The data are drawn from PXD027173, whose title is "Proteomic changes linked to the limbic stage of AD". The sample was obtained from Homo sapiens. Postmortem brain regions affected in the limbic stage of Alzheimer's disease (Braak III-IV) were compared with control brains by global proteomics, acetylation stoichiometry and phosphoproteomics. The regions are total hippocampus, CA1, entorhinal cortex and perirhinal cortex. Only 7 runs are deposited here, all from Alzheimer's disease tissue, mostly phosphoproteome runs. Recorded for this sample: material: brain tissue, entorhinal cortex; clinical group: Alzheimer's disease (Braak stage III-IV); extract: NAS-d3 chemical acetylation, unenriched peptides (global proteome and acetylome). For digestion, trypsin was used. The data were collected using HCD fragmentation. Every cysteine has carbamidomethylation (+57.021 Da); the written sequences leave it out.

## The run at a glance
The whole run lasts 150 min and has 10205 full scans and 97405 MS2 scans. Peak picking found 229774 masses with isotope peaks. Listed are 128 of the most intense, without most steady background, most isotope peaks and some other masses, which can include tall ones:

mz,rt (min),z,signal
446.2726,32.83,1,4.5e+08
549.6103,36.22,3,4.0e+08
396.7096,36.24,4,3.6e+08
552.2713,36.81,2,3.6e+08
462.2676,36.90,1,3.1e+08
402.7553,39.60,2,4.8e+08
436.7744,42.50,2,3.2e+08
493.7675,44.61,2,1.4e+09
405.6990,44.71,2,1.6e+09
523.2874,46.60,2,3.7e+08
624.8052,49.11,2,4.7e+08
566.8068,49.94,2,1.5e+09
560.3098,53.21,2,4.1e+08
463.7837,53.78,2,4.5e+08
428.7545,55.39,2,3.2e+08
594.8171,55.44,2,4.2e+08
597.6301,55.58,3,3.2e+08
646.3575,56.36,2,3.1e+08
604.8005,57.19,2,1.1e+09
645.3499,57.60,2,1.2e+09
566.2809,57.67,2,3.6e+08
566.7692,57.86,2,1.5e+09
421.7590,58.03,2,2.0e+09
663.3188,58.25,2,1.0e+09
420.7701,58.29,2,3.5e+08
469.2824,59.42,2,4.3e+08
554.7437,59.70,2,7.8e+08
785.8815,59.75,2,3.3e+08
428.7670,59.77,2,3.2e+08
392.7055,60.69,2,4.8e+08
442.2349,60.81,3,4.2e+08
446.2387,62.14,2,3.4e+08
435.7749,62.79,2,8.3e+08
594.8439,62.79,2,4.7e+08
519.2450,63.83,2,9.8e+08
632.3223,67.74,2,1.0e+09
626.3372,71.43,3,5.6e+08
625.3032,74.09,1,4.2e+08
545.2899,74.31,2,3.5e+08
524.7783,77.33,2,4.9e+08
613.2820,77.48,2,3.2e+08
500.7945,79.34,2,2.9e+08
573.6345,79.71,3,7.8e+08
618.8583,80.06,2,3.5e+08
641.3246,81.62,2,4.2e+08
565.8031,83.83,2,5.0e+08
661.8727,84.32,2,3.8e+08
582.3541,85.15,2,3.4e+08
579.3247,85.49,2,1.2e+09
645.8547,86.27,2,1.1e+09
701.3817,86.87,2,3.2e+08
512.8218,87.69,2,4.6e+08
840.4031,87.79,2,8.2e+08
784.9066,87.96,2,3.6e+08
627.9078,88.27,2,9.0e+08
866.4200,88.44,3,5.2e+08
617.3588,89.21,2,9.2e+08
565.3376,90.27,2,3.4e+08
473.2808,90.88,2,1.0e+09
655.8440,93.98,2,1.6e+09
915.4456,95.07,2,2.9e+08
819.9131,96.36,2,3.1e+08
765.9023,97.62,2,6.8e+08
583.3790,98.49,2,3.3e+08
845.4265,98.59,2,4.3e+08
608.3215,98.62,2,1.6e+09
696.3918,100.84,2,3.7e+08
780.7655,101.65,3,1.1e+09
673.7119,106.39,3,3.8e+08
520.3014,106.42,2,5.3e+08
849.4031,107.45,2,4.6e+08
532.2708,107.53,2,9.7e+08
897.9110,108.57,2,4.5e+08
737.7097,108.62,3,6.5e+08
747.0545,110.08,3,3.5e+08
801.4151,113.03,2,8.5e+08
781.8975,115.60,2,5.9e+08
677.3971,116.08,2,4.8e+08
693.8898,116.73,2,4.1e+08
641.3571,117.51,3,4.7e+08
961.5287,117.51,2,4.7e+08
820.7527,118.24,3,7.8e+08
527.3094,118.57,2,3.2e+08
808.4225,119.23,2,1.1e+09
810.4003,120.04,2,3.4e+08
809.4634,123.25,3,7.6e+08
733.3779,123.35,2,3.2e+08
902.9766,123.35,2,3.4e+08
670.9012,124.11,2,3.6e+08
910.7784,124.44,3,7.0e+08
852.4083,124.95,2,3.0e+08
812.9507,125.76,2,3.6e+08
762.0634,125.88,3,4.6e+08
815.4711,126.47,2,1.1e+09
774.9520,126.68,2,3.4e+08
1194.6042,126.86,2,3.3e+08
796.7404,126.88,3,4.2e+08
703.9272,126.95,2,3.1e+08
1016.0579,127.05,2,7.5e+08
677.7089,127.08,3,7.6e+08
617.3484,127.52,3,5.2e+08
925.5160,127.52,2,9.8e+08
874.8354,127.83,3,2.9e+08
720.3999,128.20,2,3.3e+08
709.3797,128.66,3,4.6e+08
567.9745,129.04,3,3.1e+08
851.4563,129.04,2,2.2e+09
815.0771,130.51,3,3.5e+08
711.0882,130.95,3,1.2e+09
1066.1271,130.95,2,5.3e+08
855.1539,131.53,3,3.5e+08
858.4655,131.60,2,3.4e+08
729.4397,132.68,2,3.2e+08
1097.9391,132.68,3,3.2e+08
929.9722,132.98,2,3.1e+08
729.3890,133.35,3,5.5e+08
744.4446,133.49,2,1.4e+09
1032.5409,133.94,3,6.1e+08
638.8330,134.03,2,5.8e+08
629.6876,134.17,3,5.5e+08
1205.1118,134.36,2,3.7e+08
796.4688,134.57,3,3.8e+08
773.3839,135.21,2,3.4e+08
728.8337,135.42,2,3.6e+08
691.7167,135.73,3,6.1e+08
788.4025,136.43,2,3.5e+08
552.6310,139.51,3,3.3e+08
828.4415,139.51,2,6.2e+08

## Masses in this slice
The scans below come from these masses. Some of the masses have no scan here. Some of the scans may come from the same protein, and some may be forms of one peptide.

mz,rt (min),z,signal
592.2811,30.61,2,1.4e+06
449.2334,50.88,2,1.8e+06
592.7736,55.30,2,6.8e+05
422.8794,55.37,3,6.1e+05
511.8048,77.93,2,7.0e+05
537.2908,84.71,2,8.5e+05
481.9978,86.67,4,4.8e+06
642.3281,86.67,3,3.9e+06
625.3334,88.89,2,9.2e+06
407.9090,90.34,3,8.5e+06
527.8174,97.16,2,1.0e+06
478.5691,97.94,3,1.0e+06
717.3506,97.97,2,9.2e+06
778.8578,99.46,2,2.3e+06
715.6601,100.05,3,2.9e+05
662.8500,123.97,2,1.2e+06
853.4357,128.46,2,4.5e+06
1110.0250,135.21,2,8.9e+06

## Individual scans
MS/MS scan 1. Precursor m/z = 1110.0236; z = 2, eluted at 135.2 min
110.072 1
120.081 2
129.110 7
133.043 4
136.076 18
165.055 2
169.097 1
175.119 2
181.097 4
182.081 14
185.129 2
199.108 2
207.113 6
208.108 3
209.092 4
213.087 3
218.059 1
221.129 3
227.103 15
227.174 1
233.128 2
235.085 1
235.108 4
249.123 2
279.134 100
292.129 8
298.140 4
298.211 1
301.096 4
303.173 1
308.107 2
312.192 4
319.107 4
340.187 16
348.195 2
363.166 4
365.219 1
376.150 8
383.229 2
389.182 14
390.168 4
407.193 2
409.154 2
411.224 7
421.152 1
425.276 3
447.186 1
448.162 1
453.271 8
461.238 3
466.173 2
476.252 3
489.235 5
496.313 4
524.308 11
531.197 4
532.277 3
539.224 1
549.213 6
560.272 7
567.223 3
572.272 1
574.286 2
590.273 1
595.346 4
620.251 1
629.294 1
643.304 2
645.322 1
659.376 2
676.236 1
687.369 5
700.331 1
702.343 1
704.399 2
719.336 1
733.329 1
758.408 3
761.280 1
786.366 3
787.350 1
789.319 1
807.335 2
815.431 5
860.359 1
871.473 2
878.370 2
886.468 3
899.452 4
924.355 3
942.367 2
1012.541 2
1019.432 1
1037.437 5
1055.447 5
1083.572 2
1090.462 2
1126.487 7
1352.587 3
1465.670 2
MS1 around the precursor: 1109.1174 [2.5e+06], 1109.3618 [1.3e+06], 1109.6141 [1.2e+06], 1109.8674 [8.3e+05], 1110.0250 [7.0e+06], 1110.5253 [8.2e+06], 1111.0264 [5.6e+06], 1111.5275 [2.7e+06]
Annotation: 120.081 (imm. F); 133.043 (imm. C(cam)); 136.076 (imm. Y); 169.097 (AP internal); 181.097 (TP-H2O internal); 182.081 (y1); 185.129 (IA internal); 199.108 (TP internal); 207.113 (AY-CO internal); 209.092 (PE-H2O internal); 213.087 (PD internal); 218.059 (CG internal); 221.129 (a2); 227.103 (PE internal); 227.174 (II internal); 235.108 (AY internal); 249.123 (b2); 279.134 (y2); 292.129 (YQ internal); 298.140 (APE internal); 298.211 (IIA internal); 301.096 (CGT-H2O internal); 308.107 (FC internal); 319.107 (CGT internal); 340.187 (PEI internal); 348.195 (YIA internal); 363.166 (AYQ internal); 376.150 (PDY internal); 389.182 (y3-H2O); 390.168 (y3-NH3); 407.193 (y3); 409.154 (b3); 411.224 (IAPE internal); 448.162 (b4-H2O); 453.271 (PEII internal); 466.173 (b4); 476.252 (IAYQ internal); 489.235 (PDYI internal); 524.308 (PEIIA internal); 549.213 (b5-H2O); 560.272 (PDYIA internal); 567.223 (b5); 687.369 (PEIIAY internal); 924.355 (b8-H2O); 942.367 (b8); 1037.437 (b9-H2O); 1055.447 (b9); 1126.487 (b10); 1352.587 (b12); 1465.670 (b13)
Best hit: TFCGTPDYIAPEIIAYQPY (99%)
Protein: Protein kinase C gamma type (PRKCG, P05129) (or a close relative)

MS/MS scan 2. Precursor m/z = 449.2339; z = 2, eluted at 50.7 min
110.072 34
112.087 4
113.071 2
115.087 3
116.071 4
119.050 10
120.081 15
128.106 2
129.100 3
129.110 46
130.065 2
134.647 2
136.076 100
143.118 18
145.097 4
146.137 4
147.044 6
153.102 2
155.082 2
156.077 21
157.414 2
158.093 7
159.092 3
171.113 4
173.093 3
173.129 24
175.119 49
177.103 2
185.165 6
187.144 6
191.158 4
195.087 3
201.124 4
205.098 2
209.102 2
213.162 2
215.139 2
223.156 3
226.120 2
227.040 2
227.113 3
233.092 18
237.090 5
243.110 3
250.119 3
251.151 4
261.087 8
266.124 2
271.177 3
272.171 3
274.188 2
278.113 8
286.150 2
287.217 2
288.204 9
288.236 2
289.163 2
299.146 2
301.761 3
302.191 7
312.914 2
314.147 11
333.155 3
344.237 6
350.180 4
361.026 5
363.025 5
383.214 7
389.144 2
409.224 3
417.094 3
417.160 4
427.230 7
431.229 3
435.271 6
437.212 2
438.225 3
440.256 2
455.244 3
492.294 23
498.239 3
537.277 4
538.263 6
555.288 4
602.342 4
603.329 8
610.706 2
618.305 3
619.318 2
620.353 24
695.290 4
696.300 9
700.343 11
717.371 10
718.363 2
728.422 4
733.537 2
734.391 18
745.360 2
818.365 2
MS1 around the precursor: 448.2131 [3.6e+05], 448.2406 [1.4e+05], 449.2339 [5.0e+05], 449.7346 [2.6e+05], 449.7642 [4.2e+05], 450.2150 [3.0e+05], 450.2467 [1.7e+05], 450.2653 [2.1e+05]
Annotation: 112.087 (imm. R-NH3); 120.081 (imm. F); 136.076 (imm. Y); 158.093 (y1-NH3); 175.119 (y1); 177.103 (GF-CO internal); 205.098 (GF internal); 243.110 (NQ internal); 250.119 (a2); 261.087 (b2-NH3); 271.177 (y2-NH3); 278.113 (b2); 288.204 (y2); 333.155 (QGF internal); 389.144 (b3-NH3); 435.271 (y3); 492.294 (y4); 603.329 (y5-NH3); 620.353 (y5); 717.371 (y6-NH3); 734.391 (y6)
Best hit: YNQGFIR (99%)
Protein: NADH dehydrogenase [ubiquinone] 1 alpha subcomplex subunit 10, mitochondrial (NDUFA10, O95299)

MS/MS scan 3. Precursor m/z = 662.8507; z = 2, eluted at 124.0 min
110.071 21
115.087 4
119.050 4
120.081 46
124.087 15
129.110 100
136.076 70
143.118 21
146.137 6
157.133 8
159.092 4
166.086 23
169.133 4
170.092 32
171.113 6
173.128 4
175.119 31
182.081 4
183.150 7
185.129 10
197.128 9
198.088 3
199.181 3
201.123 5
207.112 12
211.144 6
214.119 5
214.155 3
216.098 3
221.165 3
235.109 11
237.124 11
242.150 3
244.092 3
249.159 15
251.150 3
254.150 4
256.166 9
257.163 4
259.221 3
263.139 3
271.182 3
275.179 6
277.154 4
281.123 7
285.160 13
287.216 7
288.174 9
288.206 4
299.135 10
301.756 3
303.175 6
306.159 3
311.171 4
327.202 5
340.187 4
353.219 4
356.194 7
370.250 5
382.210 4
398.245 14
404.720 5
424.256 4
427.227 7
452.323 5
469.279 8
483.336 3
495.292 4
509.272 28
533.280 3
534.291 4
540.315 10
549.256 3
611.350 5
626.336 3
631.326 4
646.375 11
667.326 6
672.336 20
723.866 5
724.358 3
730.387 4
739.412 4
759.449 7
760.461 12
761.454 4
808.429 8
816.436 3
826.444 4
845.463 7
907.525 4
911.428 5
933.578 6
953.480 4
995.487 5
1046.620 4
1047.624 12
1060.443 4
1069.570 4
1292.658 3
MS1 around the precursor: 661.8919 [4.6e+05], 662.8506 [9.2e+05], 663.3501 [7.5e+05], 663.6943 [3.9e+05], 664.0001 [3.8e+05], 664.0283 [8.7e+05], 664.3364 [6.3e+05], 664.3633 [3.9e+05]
Annotation: 120.081 (imm. F); 136.076 (imm. Y); 157.133 (a2); 166.086 (y1); 185.129 (b2); 214.119 (AAA internal); 237.124 (y2); 256.166 (b3); 327.202 (b4); 398.245 (b5); 469.279 (b6); 540.315 (b7); 611.350 (b8); 739.412 (b9); 808.429 (b10-H2O); 826.444 (b10)
Best hit: LAAAAAAAQSVYAF (99%)
Protein: Glutathione peroxidase 1 (GPX1, P07203)

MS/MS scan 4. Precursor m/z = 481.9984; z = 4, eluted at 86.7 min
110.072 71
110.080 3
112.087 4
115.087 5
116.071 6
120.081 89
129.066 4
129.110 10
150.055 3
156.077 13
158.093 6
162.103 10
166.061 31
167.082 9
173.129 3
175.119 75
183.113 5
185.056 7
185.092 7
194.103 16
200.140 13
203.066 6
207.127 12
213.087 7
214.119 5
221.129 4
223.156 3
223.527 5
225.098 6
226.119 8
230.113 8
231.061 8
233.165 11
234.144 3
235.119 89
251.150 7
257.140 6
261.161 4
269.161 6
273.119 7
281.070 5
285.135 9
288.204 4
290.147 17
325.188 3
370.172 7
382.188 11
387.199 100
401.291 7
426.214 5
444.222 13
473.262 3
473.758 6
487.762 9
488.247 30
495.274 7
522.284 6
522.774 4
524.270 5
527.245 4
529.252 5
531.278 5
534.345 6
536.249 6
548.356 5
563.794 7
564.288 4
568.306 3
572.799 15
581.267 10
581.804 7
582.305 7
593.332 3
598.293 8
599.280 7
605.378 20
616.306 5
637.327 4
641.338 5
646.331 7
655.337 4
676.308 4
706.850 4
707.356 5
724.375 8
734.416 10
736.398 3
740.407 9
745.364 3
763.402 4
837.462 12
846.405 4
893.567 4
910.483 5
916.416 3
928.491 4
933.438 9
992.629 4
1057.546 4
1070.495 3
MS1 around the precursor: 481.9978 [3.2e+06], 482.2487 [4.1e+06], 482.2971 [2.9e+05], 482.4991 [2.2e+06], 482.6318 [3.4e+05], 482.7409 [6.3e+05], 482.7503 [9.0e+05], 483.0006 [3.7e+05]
Annotation: 110.072 (imm. H); 112.087 (imm. R-NH3); 120.081 (imm. F); 158.093 (y1-NH3); 175.119 (y1); 185.092 (PD-CO internal); 194.103 (y3^2+); 213.087 (PD internal); 223.156 (LH-CO internal); 225.098 (HS internal); 230.113 (TQ internal); 233.165 (FL-CO internal); 235.119 (b2); 251.150 (LH internal); 257.140 (HF-CO internal); 261.161 (FL internal); 273.119 (y2-NH3); 285.135 (HF internal); 290.147 (y2); 370.172 (y3-NH3); 382.188 (b3); 387.199 (y3); 487.762 (b8^2+); 488.247 (y4); 495.274 (b4); 531.278 (b9^2+); 536.249 (y9-NH3^2+); 564.288 (y14^3+); 572.799 (b10-H2O^2+); 581.804 (b10^2+); 582.305 (b10^2+ iso1); 598.293 (y5-H2O); 599.280 (y5-NH3); 616.306 (y5); 646.331 (b11-H2O^2+); 655.337 (b11^2+); 706.850 (y12-H2O^2+); 707.356 (b6-NH3); 724.375 (b6); 745.364 (y6-H2O); 837.462 (b7); 846.405 (y7-H2O); 933.438 (y8-H2O); 1070.495 (y9-H2O)
Best hit: PHFLTQLHSTFQTPDR (99%)
Protein: Protein kinase C gamma type (PRKCG, P05129)

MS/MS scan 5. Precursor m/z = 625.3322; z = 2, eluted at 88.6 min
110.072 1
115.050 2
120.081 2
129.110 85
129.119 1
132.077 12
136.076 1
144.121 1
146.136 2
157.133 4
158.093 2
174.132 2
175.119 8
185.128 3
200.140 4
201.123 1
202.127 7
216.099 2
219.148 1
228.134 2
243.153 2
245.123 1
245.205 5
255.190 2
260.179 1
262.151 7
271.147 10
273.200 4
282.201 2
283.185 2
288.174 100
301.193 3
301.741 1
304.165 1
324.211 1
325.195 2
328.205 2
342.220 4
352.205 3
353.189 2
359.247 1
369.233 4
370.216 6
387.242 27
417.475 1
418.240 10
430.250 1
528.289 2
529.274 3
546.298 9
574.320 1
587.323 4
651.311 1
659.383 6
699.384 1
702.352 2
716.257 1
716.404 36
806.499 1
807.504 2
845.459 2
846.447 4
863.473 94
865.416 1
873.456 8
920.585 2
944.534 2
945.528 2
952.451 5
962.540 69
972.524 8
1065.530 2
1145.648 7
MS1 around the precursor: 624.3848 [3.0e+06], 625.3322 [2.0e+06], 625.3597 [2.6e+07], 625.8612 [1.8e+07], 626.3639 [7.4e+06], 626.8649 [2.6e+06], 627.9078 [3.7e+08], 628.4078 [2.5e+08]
Annotation: 136.076 (imm. Y); 157.133 (a2); 158.093 (y1-NH3); 175.119 (y1); 185.128 (b2); 587.323 (y5); 702.352 (y6); 865.416 (y7); 952.451 (y8); 1065.530 (y9)
Best hit: ALLSYDGLNQR (65%) or other (35%)
Protein: Mammalian ependymin-related protein 1 (EPDR1, Q9UM22), if the peptide is right

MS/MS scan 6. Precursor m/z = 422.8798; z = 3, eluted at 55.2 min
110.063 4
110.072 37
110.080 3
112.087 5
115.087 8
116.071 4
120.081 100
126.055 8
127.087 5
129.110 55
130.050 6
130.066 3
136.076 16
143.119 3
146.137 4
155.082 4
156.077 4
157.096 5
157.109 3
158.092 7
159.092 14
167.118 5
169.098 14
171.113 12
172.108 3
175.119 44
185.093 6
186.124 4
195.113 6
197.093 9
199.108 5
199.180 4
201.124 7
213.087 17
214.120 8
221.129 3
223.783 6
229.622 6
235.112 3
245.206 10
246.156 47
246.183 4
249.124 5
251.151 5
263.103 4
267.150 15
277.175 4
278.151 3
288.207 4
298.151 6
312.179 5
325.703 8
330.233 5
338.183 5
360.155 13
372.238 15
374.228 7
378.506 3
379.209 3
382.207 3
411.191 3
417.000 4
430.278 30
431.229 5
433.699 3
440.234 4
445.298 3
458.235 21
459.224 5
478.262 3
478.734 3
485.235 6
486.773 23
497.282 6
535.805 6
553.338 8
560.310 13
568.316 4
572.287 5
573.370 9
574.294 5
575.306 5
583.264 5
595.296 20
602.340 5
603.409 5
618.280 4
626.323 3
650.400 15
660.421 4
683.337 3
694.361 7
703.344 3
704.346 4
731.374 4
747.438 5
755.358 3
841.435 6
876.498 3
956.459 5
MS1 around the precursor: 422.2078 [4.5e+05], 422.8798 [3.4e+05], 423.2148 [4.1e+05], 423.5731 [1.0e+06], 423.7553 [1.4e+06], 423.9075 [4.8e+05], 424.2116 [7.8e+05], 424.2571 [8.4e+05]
Annotation: 110.072 (imm. H); 112.087 (imm. R-NH3); 120.081 (imm. F); 157.109 (y1-H2O); 158.092 (y1-NH3); 175.119 (y1); 186.124 (a2); 197.093 (b2-NH3); 214.120 (b2); 229.622 (y4^2+); 246.156 (y2); 298.151 (y5^2+); 360.155 (PDF internal); 458.235 (y4); 459.224 (PDFV internal); 478.734 (y8^2+); 595.296 (y5); 694.361 (y6); 841.435 (y7); 956.459 (y8)
Best hit: VNPDFVHPDAR (99%)
Protein: Protein kinase C gamma type (PRKCG, P05129)

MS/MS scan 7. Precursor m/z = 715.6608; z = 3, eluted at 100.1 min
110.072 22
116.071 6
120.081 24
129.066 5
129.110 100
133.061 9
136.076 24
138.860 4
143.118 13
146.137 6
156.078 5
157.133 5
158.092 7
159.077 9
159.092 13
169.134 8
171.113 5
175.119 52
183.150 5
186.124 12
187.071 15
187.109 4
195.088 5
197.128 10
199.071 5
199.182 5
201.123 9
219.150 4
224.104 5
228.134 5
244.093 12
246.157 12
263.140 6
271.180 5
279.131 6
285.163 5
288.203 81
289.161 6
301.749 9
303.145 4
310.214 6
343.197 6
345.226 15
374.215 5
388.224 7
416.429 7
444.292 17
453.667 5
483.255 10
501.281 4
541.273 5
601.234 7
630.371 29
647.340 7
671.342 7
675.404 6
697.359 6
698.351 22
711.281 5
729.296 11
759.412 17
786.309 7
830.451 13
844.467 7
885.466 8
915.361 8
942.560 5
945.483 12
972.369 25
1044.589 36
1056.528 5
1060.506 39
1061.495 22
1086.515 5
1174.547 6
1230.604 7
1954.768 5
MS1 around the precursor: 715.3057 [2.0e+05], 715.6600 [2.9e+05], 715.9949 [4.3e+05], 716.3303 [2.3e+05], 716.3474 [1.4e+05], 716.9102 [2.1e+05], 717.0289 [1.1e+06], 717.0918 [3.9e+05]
Annotation: 110.072 (imm. H); 136.076 (imm. Y); 158.092 (y1-NH3); 159.092 (imm. W); 175.119 (y1); 195.088 (b2); 244.093 (GEG internal); 246.157 (y2); 345.226 (y3); 444.292 (y4); 601.234 (b6); 630.371 (y5); 711.281 (b8-H2O); 729.296 (b8); 759.412 (y6); 786.309 (b9); 830.451 (y7); 915.361 (b10); 945.483 (y8); 972.369 (b11); 1060.506 (y9); 1230.604 (y11)
Best hit: GHGYGEGAGEGIDDAEWVVAR (99%)
Protein: EH domain-containing protein 3 (EHD3, Q9NZN3)

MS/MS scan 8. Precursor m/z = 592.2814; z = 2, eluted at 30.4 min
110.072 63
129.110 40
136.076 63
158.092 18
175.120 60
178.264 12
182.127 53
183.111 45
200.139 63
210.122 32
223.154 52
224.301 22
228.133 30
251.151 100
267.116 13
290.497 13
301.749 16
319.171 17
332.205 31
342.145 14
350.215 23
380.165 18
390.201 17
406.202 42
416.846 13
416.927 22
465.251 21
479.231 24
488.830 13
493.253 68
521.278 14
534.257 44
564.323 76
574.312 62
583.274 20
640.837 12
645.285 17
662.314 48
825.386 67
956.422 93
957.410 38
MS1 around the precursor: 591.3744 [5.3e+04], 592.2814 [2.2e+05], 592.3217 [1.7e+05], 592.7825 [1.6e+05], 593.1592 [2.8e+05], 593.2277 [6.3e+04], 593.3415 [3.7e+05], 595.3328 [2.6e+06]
Annotation: 136.076 (imm. Y); 158.092 (y1-NH3); 175.120 (y1); 200.139 (a2); 210.122 (b2-H2O); 228.133 (b2); 319.171 (y3); 342.145 (b3-NH3); 406.202 (y4); 534.257 (y5); 583.274 (prec-H2O^2+); 645.285 (y6-NH3); 662.314 (y6); 825.386 (y7); 956.422 (y8)
Best hit: QVMYQQSSGR (99%)
Protein: Mammalian ependymin-related protein 1 (EPDR1, Q9UM22)

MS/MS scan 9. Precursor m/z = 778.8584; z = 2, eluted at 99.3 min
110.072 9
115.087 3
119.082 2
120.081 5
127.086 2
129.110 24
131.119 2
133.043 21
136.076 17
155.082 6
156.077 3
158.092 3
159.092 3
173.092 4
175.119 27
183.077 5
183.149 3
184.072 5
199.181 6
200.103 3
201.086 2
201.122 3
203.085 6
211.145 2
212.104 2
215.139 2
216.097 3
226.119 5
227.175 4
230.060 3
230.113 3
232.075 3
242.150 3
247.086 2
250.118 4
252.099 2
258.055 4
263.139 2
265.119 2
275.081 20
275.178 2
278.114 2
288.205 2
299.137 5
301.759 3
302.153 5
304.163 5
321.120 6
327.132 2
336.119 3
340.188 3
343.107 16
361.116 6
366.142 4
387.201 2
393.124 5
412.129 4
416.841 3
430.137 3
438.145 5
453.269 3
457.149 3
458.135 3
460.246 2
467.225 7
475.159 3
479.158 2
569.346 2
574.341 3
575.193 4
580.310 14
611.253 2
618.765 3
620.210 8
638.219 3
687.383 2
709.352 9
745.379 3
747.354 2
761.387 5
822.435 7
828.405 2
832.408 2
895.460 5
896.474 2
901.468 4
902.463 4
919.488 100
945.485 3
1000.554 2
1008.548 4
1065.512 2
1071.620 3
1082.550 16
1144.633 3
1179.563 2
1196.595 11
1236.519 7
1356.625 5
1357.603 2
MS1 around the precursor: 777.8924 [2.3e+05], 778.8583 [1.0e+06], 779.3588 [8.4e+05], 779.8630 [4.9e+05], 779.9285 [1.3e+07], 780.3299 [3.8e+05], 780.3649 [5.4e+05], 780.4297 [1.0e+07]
Annotation: 133.043 (imm. C(cam)); 136.076 (imm. Y); 158.092 (y1-NH3); 173.092 (a2); 175.119 (y1); 183.077 (b2-H2O); 183.149 (PL-CO internal); 201.086 (b2); 211.145 (PL internal); 232.075 (AC internal); 247.086 (CN-CO internal); 250.118 (NY-CO internal); 275.081 (CN internal); 278.114 (NY internal); 304.163 (y2); 340.188 (PLE internal); 343.107 (b3-H2O); 361.116 (b3); 438.145 (CNY internal); 453.269 (PLEL internal); 457.149 (b4-H2O); 458.135 (b4-NH3); 460.246 (y7^2+); 467.225 (y3); 475.159 (b4); 580.310 (y4); 620.210 (b5-H2O); 638.219 (b5); 709.352 (y5); 745.379 (PLELYE internal); 822.435 (y6); 901.468 (y7-H2O); 902.463 (y7-NH3); 919.488 (y7); 1065.512 (y8-NH3); 1082.550 (y8); 1179.563 (y9-NH3); 1196.595 (y9); 1236.519 (b10-NH3); 1356.625 (y10)
Best hit: EACNYPLELYER (99%)
Protein: Protein kinase C gamma type (PRKCG, P05129)

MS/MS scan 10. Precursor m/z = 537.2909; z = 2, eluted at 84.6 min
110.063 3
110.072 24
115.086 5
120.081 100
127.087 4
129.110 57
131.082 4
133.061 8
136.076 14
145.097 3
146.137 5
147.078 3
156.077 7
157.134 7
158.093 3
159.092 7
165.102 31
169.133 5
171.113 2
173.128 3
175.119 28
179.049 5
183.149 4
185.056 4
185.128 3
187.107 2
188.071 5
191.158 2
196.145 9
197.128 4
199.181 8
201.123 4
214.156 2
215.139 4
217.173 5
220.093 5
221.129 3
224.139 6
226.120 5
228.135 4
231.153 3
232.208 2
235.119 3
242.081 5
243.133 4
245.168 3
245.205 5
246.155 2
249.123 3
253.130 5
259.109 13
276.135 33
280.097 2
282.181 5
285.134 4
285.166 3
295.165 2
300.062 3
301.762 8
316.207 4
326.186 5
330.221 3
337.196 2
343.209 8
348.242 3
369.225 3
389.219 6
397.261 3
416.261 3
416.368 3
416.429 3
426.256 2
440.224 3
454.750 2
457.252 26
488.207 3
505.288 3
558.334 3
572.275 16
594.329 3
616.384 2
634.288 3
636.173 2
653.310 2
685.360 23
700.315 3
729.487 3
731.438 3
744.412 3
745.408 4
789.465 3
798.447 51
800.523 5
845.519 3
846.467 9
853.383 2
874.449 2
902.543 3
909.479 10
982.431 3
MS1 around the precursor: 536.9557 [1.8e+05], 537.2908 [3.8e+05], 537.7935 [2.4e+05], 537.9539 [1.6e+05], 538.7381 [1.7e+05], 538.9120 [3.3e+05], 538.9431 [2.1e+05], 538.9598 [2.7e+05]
Annotation: 120.081 (imm. F); 158.093 (y1-NH3); 175.119 (y1); 246.155 (y2); 259.109 (b2-NH3); 276.135 (b2); 326.186 (y3-NH3); 343.209 (y3); 389.219 (b3); 440.224 (y4-NH3); 454.750 (y8-H2O^2+); 457.252 (y4); 572.275 (y5); 685.360 (y6); 798.447 (y7); 909.479 (y8-NH3)
Best hit: FQLLDNPAR (99%)
Protein: 26S proteasome non-ATPase regulatory subunit 1 (PSMD1, Q99460)

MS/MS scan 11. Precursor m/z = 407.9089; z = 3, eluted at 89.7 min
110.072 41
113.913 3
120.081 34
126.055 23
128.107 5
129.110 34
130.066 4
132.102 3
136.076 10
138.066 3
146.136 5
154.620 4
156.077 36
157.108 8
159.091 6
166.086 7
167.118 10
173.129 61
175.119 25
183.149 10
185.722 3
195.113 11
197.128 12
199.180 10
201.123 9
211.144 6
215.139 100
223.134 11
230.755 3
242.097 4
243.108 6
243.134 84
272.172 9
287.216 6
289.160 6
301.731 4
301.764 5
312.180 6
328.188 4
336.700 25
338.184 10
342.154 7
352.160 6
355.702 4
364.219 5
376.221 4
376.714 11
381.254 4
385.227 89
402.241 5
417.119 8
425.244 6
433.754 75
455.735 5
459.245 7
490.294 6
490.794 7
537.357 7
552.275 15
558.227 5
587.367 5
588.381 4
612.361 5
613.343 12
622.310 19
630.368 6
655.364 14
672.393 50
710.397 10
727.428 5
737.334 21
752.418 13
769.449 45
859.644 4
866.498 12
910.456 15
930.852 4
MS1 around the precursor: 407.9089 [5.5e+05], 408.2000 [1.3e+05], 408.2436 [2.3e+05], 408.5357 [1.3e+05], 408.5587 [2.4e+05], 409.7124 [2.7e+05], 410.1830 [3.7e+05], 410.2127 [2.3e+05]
Annotation: 120.081 (imm. F); 157.108 (y1-H2O); 167.118 (PP-CO internal); 175.119 (y1); 183.149 (IP-CO internal); 195.113 (PP internal); 211.144 (IP internal); 215.139 (a2); 243.134 (b2); 272.172 (y2); 328.188 (y5-NH3^2+); 336.700 (y5^2+); 376.714 (y6-NH3^2+); 385.227 (y6^2+); 425.244 (y7-NH3^2+); 433.754 (y7^2+); 490.294 (y8^2+); 490.794 (y8^2+ iso1); 655.364 (y5-NH3); 672.393 (y5); 752.418 (y6-NH3); 769.449 (y6); 866.498 (y7)
Best hit: LEIPPPFRPR (99%)
Protein: Protein kinase C gamma type (PRKCG, P05129)

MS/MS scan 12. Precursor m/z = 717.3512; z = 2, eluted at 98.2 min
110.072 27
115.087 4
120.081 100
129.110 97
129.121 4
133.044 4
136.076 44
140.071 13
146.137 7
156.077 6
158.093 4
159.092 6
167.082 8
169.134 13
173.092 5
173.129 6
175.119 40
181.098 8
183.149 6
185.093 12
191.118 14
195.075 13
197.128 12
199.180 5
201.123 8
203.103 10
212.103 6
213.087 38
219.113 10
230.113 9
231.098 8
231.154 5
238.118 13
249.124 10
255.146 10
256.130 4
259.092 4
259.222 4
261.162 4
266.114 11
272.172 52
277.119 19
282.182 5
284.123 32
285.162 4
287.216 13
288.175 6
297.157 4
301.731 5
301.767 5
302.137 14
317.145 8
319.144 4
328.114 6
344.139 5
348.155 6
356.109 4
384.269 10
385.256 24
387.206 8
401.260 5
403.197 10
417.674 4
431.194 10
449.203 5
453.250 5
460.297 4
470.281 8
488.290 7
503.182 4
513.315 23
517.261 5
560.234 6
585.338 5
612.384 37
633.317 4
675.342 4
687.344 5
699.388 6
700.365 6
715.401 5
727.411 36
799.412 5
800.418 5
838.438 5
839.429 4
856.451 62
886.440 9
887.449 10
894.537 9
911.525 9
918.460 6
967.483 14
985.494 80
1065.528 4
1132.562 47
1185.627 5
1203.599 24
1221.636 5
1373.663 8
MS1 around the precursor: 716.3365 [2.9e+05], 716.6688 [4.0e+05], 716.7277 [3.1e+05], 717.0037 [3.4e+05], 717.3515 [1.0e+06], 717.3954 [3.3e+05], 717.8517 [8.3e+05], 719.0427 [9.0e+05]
Annotation: 120.081 (imm. F); 158.093 (y1-NH3); 173.092 (TA internal); 175.119 (y1); 191.118 (AF-CO internal); 203.103 (a2); 213.087 (b2-H2O); 219.113 (AF internal); 231.098 (b2); 249.124 (FE-CO internal); 255.146 (y2-NH3); 259.092 (EE internal); 272.172 (y2); 277.119 (FE internal); 284.123 (b3-H2O); 302.137 (b3); 348.155 (AFE internal); 385.256 (y3); 431.194 (b4-H2O); 449.203 (b4); 513.315 (y4); 560.234 (b5-H2O); 612.384 (y5); 727.411 (y6); 838.438 (y7-H2O); 839.429 (y7-NH3); 856.451 (y7); 967.483 (y8-H2O); 985.494 (y8); 1132.562 (y9); 1203.599 (y10)
Best hit: ETAFEEDVQLPR (99%)
Protein: G-protein coupled receptor family C group 5 member B (GPRC5B, Q9NZH0)

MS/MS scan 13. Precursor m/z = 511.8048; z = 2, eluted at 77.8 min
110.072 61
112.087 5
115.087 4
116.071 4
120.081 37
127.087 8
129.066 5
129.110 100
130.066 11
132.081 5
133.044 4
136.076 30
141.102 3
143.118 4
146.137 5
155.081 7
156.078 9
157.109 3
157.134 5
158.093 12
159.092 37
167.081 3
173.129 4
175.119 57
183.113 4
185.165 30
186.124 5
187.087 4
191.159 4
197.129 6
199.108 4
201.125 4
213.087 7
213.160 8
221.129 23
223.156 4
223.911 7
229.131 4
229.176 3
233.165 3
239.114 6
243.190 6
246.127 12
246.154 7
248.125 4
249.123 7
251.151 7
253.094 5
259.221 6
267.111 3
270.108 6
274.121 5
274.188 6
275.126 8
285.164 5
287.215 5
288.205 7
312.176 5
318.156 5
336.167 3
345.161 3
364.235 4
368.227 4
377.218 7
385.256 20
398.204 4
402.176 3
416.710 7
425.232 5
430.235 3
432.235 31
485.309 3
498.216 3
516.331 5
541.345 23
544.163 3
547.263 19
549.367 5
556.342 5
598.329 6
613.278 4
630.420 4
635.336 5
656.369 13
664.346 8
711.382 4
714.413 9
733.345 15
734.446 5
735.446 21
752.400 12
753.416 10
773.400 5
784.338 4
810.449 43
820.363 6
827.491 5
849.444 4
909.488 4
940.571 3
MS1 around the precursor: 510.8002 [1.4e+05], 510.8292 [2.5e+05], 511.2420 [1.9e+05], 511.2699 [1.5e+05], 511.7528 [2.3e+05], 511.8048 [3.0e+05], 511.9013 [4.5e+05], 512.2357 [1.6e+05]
Annotation: 112.087 (imm. R-NH3); 157.109 (y1-H2O); 158.093 (y1-NH3); 175.119 (y1); 185.165 (a2); 213.160 (b2); 270.108 (GPD internal); 288.205 (y2); 368.227 (y3-NH3); 377.218 (y7^2+); 385.256 (y3); 541.345 (y5); 656.369 (y6); 753.416 (y7); 810.449 (y8)
Best hit: LVGPDGVPLR (99%)
Protein: Glutathione peroxidase 1 (GPX1, P07203)

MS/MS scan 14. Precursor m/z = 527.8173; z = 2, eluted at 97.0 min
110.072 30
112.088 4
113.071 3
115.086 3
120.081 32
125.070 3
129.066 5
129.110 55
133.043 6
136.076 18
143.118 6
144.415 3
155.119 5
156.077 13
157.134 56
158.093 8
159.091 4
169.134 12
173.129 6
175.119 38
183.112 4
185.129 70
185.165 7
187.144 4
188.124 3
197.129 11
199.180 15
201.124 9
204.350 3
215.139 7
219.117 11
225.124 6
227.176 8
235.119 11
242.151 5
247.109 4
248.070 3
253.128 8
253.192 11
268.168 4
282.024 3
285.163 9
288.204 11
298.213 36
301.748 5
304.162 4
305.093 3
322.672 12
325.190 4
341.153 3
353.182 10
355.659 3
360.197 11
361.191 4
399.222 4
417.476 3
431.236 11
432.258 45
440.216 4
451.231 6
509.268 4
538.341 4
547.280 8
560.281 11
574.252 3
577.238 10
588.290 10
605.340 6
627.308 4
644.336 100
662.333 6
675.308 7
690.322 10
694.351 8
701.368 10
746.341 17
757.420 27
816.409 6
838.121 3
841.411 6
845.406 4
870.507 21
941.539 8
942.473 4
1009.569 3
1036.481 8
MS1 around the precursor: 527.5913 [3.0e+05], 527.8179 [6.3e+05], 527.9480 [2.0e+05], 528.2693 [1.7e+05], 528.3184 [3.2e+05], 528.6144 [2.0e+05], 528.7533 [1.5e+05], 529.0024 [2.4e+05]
Annotation: 112.088 (imm. R-NH3); 157.134 (a2); 158.093 (y1-NH3); 173.129 (SL-CO internal); 175.119 (y1); 183.112 (SL-H2O internal); 185.129 (b2); 199.180 (IL-CO internal); 201.124 (SL internal); 227.176 (IL internal); 288.204 (y2); 298.213 (b3); 322.672 (y6^2+); 432.258 (y4); 547.280 (y5); 627.308 (y6-NH3); 644.336 (y6); 757.420 (y7); 870.507 (y8); 941.539 (y9)
Best hit: IAILPDGSLR (99%)
Protein: Contactin-5 (CNTN5, O94779)

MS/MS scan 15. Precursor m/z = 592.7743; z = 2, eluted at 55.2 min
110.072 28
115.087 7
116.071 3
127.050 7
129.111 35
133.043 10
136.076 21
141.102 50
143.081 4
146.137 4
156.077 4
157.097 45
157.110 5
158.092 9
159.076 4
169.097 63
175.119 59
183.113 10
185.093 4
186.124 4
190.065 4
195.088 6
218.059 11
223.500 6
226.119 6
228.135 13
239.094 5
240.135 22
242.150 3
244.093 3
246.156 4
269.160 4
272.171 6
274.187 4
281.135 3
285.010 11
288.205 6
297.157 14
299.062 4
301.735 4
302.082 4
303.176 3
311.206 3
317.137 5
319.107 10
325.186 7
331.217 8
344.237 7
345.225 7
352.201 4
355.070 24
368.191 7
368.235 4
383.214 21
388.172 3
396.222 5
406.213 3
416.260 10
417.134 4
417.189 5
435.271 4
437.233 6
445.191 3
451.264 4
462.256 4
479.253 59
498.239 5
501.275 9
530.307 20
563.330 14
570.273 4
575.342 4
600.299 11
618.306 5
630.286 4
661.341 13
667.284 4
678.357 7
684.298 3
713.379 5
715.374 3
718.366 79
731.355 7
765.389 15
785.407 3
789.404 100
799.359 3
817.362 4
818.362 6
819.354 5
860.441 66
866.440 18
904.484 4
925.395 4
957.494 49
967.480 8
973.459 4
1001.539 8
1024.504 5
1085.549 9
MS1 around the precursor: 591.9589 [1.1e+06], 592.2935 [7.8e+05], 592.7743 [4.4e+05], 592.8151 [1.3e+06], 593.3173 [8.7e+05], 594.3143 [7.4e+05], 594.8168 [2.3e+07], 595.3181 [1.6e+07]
Annotation: 133.043 (a1); 158.092 (y1-NH3); 175.119 (y1); 190.065 (a2); 218.059 (b2); 288.205 (y2); 319.107 (b3); 435.271 (y3); 563.330 (y4); 678.357 (y5); 765.389 (y6); 866.440 (y7); 967.480 (y8); 1024.504 (y9)
Best hit: CGTTSDQFLR (99%)
Protein: 26S proteasome non-ATPase regulatory subunit 1 (PSMD1, Q99460)

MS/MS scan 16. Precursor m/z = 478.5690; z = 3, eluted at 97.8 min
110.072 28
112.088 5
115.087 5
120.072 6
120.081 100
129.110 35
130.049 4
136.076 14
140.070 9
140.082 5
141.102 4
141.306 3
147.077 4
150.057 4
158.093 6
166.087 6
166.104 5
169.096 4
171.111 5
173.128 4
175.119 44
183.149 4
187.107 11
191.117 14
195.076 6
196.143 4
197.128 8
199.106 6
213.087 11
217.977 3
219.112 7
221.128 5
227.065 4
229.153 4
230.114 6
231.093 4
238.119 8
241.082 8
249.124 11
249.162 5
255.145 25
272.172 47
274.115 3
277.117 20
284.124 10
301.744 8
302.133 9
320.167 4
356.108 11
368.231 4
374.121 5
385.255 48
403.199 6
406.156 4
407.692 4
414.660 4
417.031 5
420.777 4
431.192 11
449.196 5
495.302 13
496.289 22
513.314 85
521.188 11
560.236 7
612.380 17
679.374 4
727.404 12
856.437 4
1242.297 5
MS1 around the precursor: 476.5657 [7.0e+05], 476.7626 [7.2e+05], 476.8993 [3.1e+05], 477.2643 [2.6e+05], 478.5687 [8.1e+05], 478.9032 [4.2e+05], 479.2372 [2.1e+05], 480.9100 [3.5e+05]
The same neutral mass as scan 12, in a different charge state and at about the same time. Shared peaks include scan 12's b4, y1, y2, y3, y4, y5, y6 and y7.
Annotation: 112.088 (imm. R-NH3); 120.081 (imm. F); 158.093 (y1-NH3); 175.119 (y1); 191.117 (AF-CO internal); 213.087 (b2-H2O); 219.112 (AF internal); 231.093 (b2); 249.124 (FE-CO internal); 255.145 (y2-NH3); 272.172 (y2); 277.117 (FE internal); 284.124 (b3-H2O); 302.133 (b3); 356.108 (EED-H2O internal); 368.231 (y3-NH3); 374.121 (EED internal); 385.255 (y3); 406.156 (FEE internal); 431.192 (b4-H2O); 449.196 (b4); 495.302 (y4-H2O); 496.289 (y4-NH3); 513.314 (y4); 521.188 (FEED internal); 560.236 (b5-H2O); 612.380 (y5); 727.404 (y6); 856.437 (y7)
Best hit: ETAFEEDVQLPR (99%)
Protein: G-protein coupled receptor family C group 5 member B (GPRC5B, Q9NZH0)

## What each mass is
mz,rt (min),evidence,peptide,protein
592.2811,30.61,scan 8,QVMYQQSSGR,EPDR1
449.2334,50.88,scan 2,YNQGFIR,NDUFA10
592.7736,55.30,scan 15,CGTTSDQFLR,PSMD1
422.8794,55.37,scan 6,VNPDFVHPDAR,PRKCG
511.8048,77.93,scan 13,LVGPDGVPLR,GPX1
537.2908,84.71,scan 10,FQLLDNPAR,PSMD1
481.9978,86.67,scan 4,PHFLTQLHSTFQTPDR,PRKCG
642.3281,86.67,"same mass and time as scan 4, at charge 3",PHFLTQLHSTFQTPDR,PRKCG
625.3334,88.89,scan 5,ALLSYDGLNQR (uncertain),"EPDR1, if the peptide is right"
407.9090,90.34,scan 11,LEIPPPFRPR,PRKCG
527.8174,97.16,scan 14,IAILPDGSLR,CNTN5
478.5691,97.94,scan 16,ETAFEEDVQLPR,GPRC5B
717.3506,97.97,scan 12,ETAFEEDVQLPR,GPRC5B
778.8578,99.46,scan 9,EACNYPLELYER,PRKCG
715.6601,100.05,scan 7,GHGYGEGAGEGIDDAEWVVAR,EHD3
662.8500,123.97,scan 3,LAAAAAAAQSVYAF,GPX1
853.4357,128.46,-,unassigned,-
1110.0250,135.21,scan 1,TFCGTPDYIAPEIIAYQPY,PRKCG (or a close relative)

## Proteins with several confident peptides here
- Scans 1, 4, 6, 9 and 11: 5 peptides of Protein kinase C gamma type (PRKCG, P05129). These scans cover residues 303-314, 414-429, 514-532, 625-634 and 676-686 of its 697 residues. 1 of the peptides could also come from a close relative.
- Scans 3 and 13: 2 peptides of Glutathione peroxidase 1 (GPX1, P07203). These scans cover residues 6-19 and 168-177 of its 203 residues.
- Scans 10 and 15: 2 peptides of 26S proteasome non-ATPase regulatory subunit 1 (PSMD1, Q99460). These scans cover residues 378-387 and 875-883 of its 953 residues.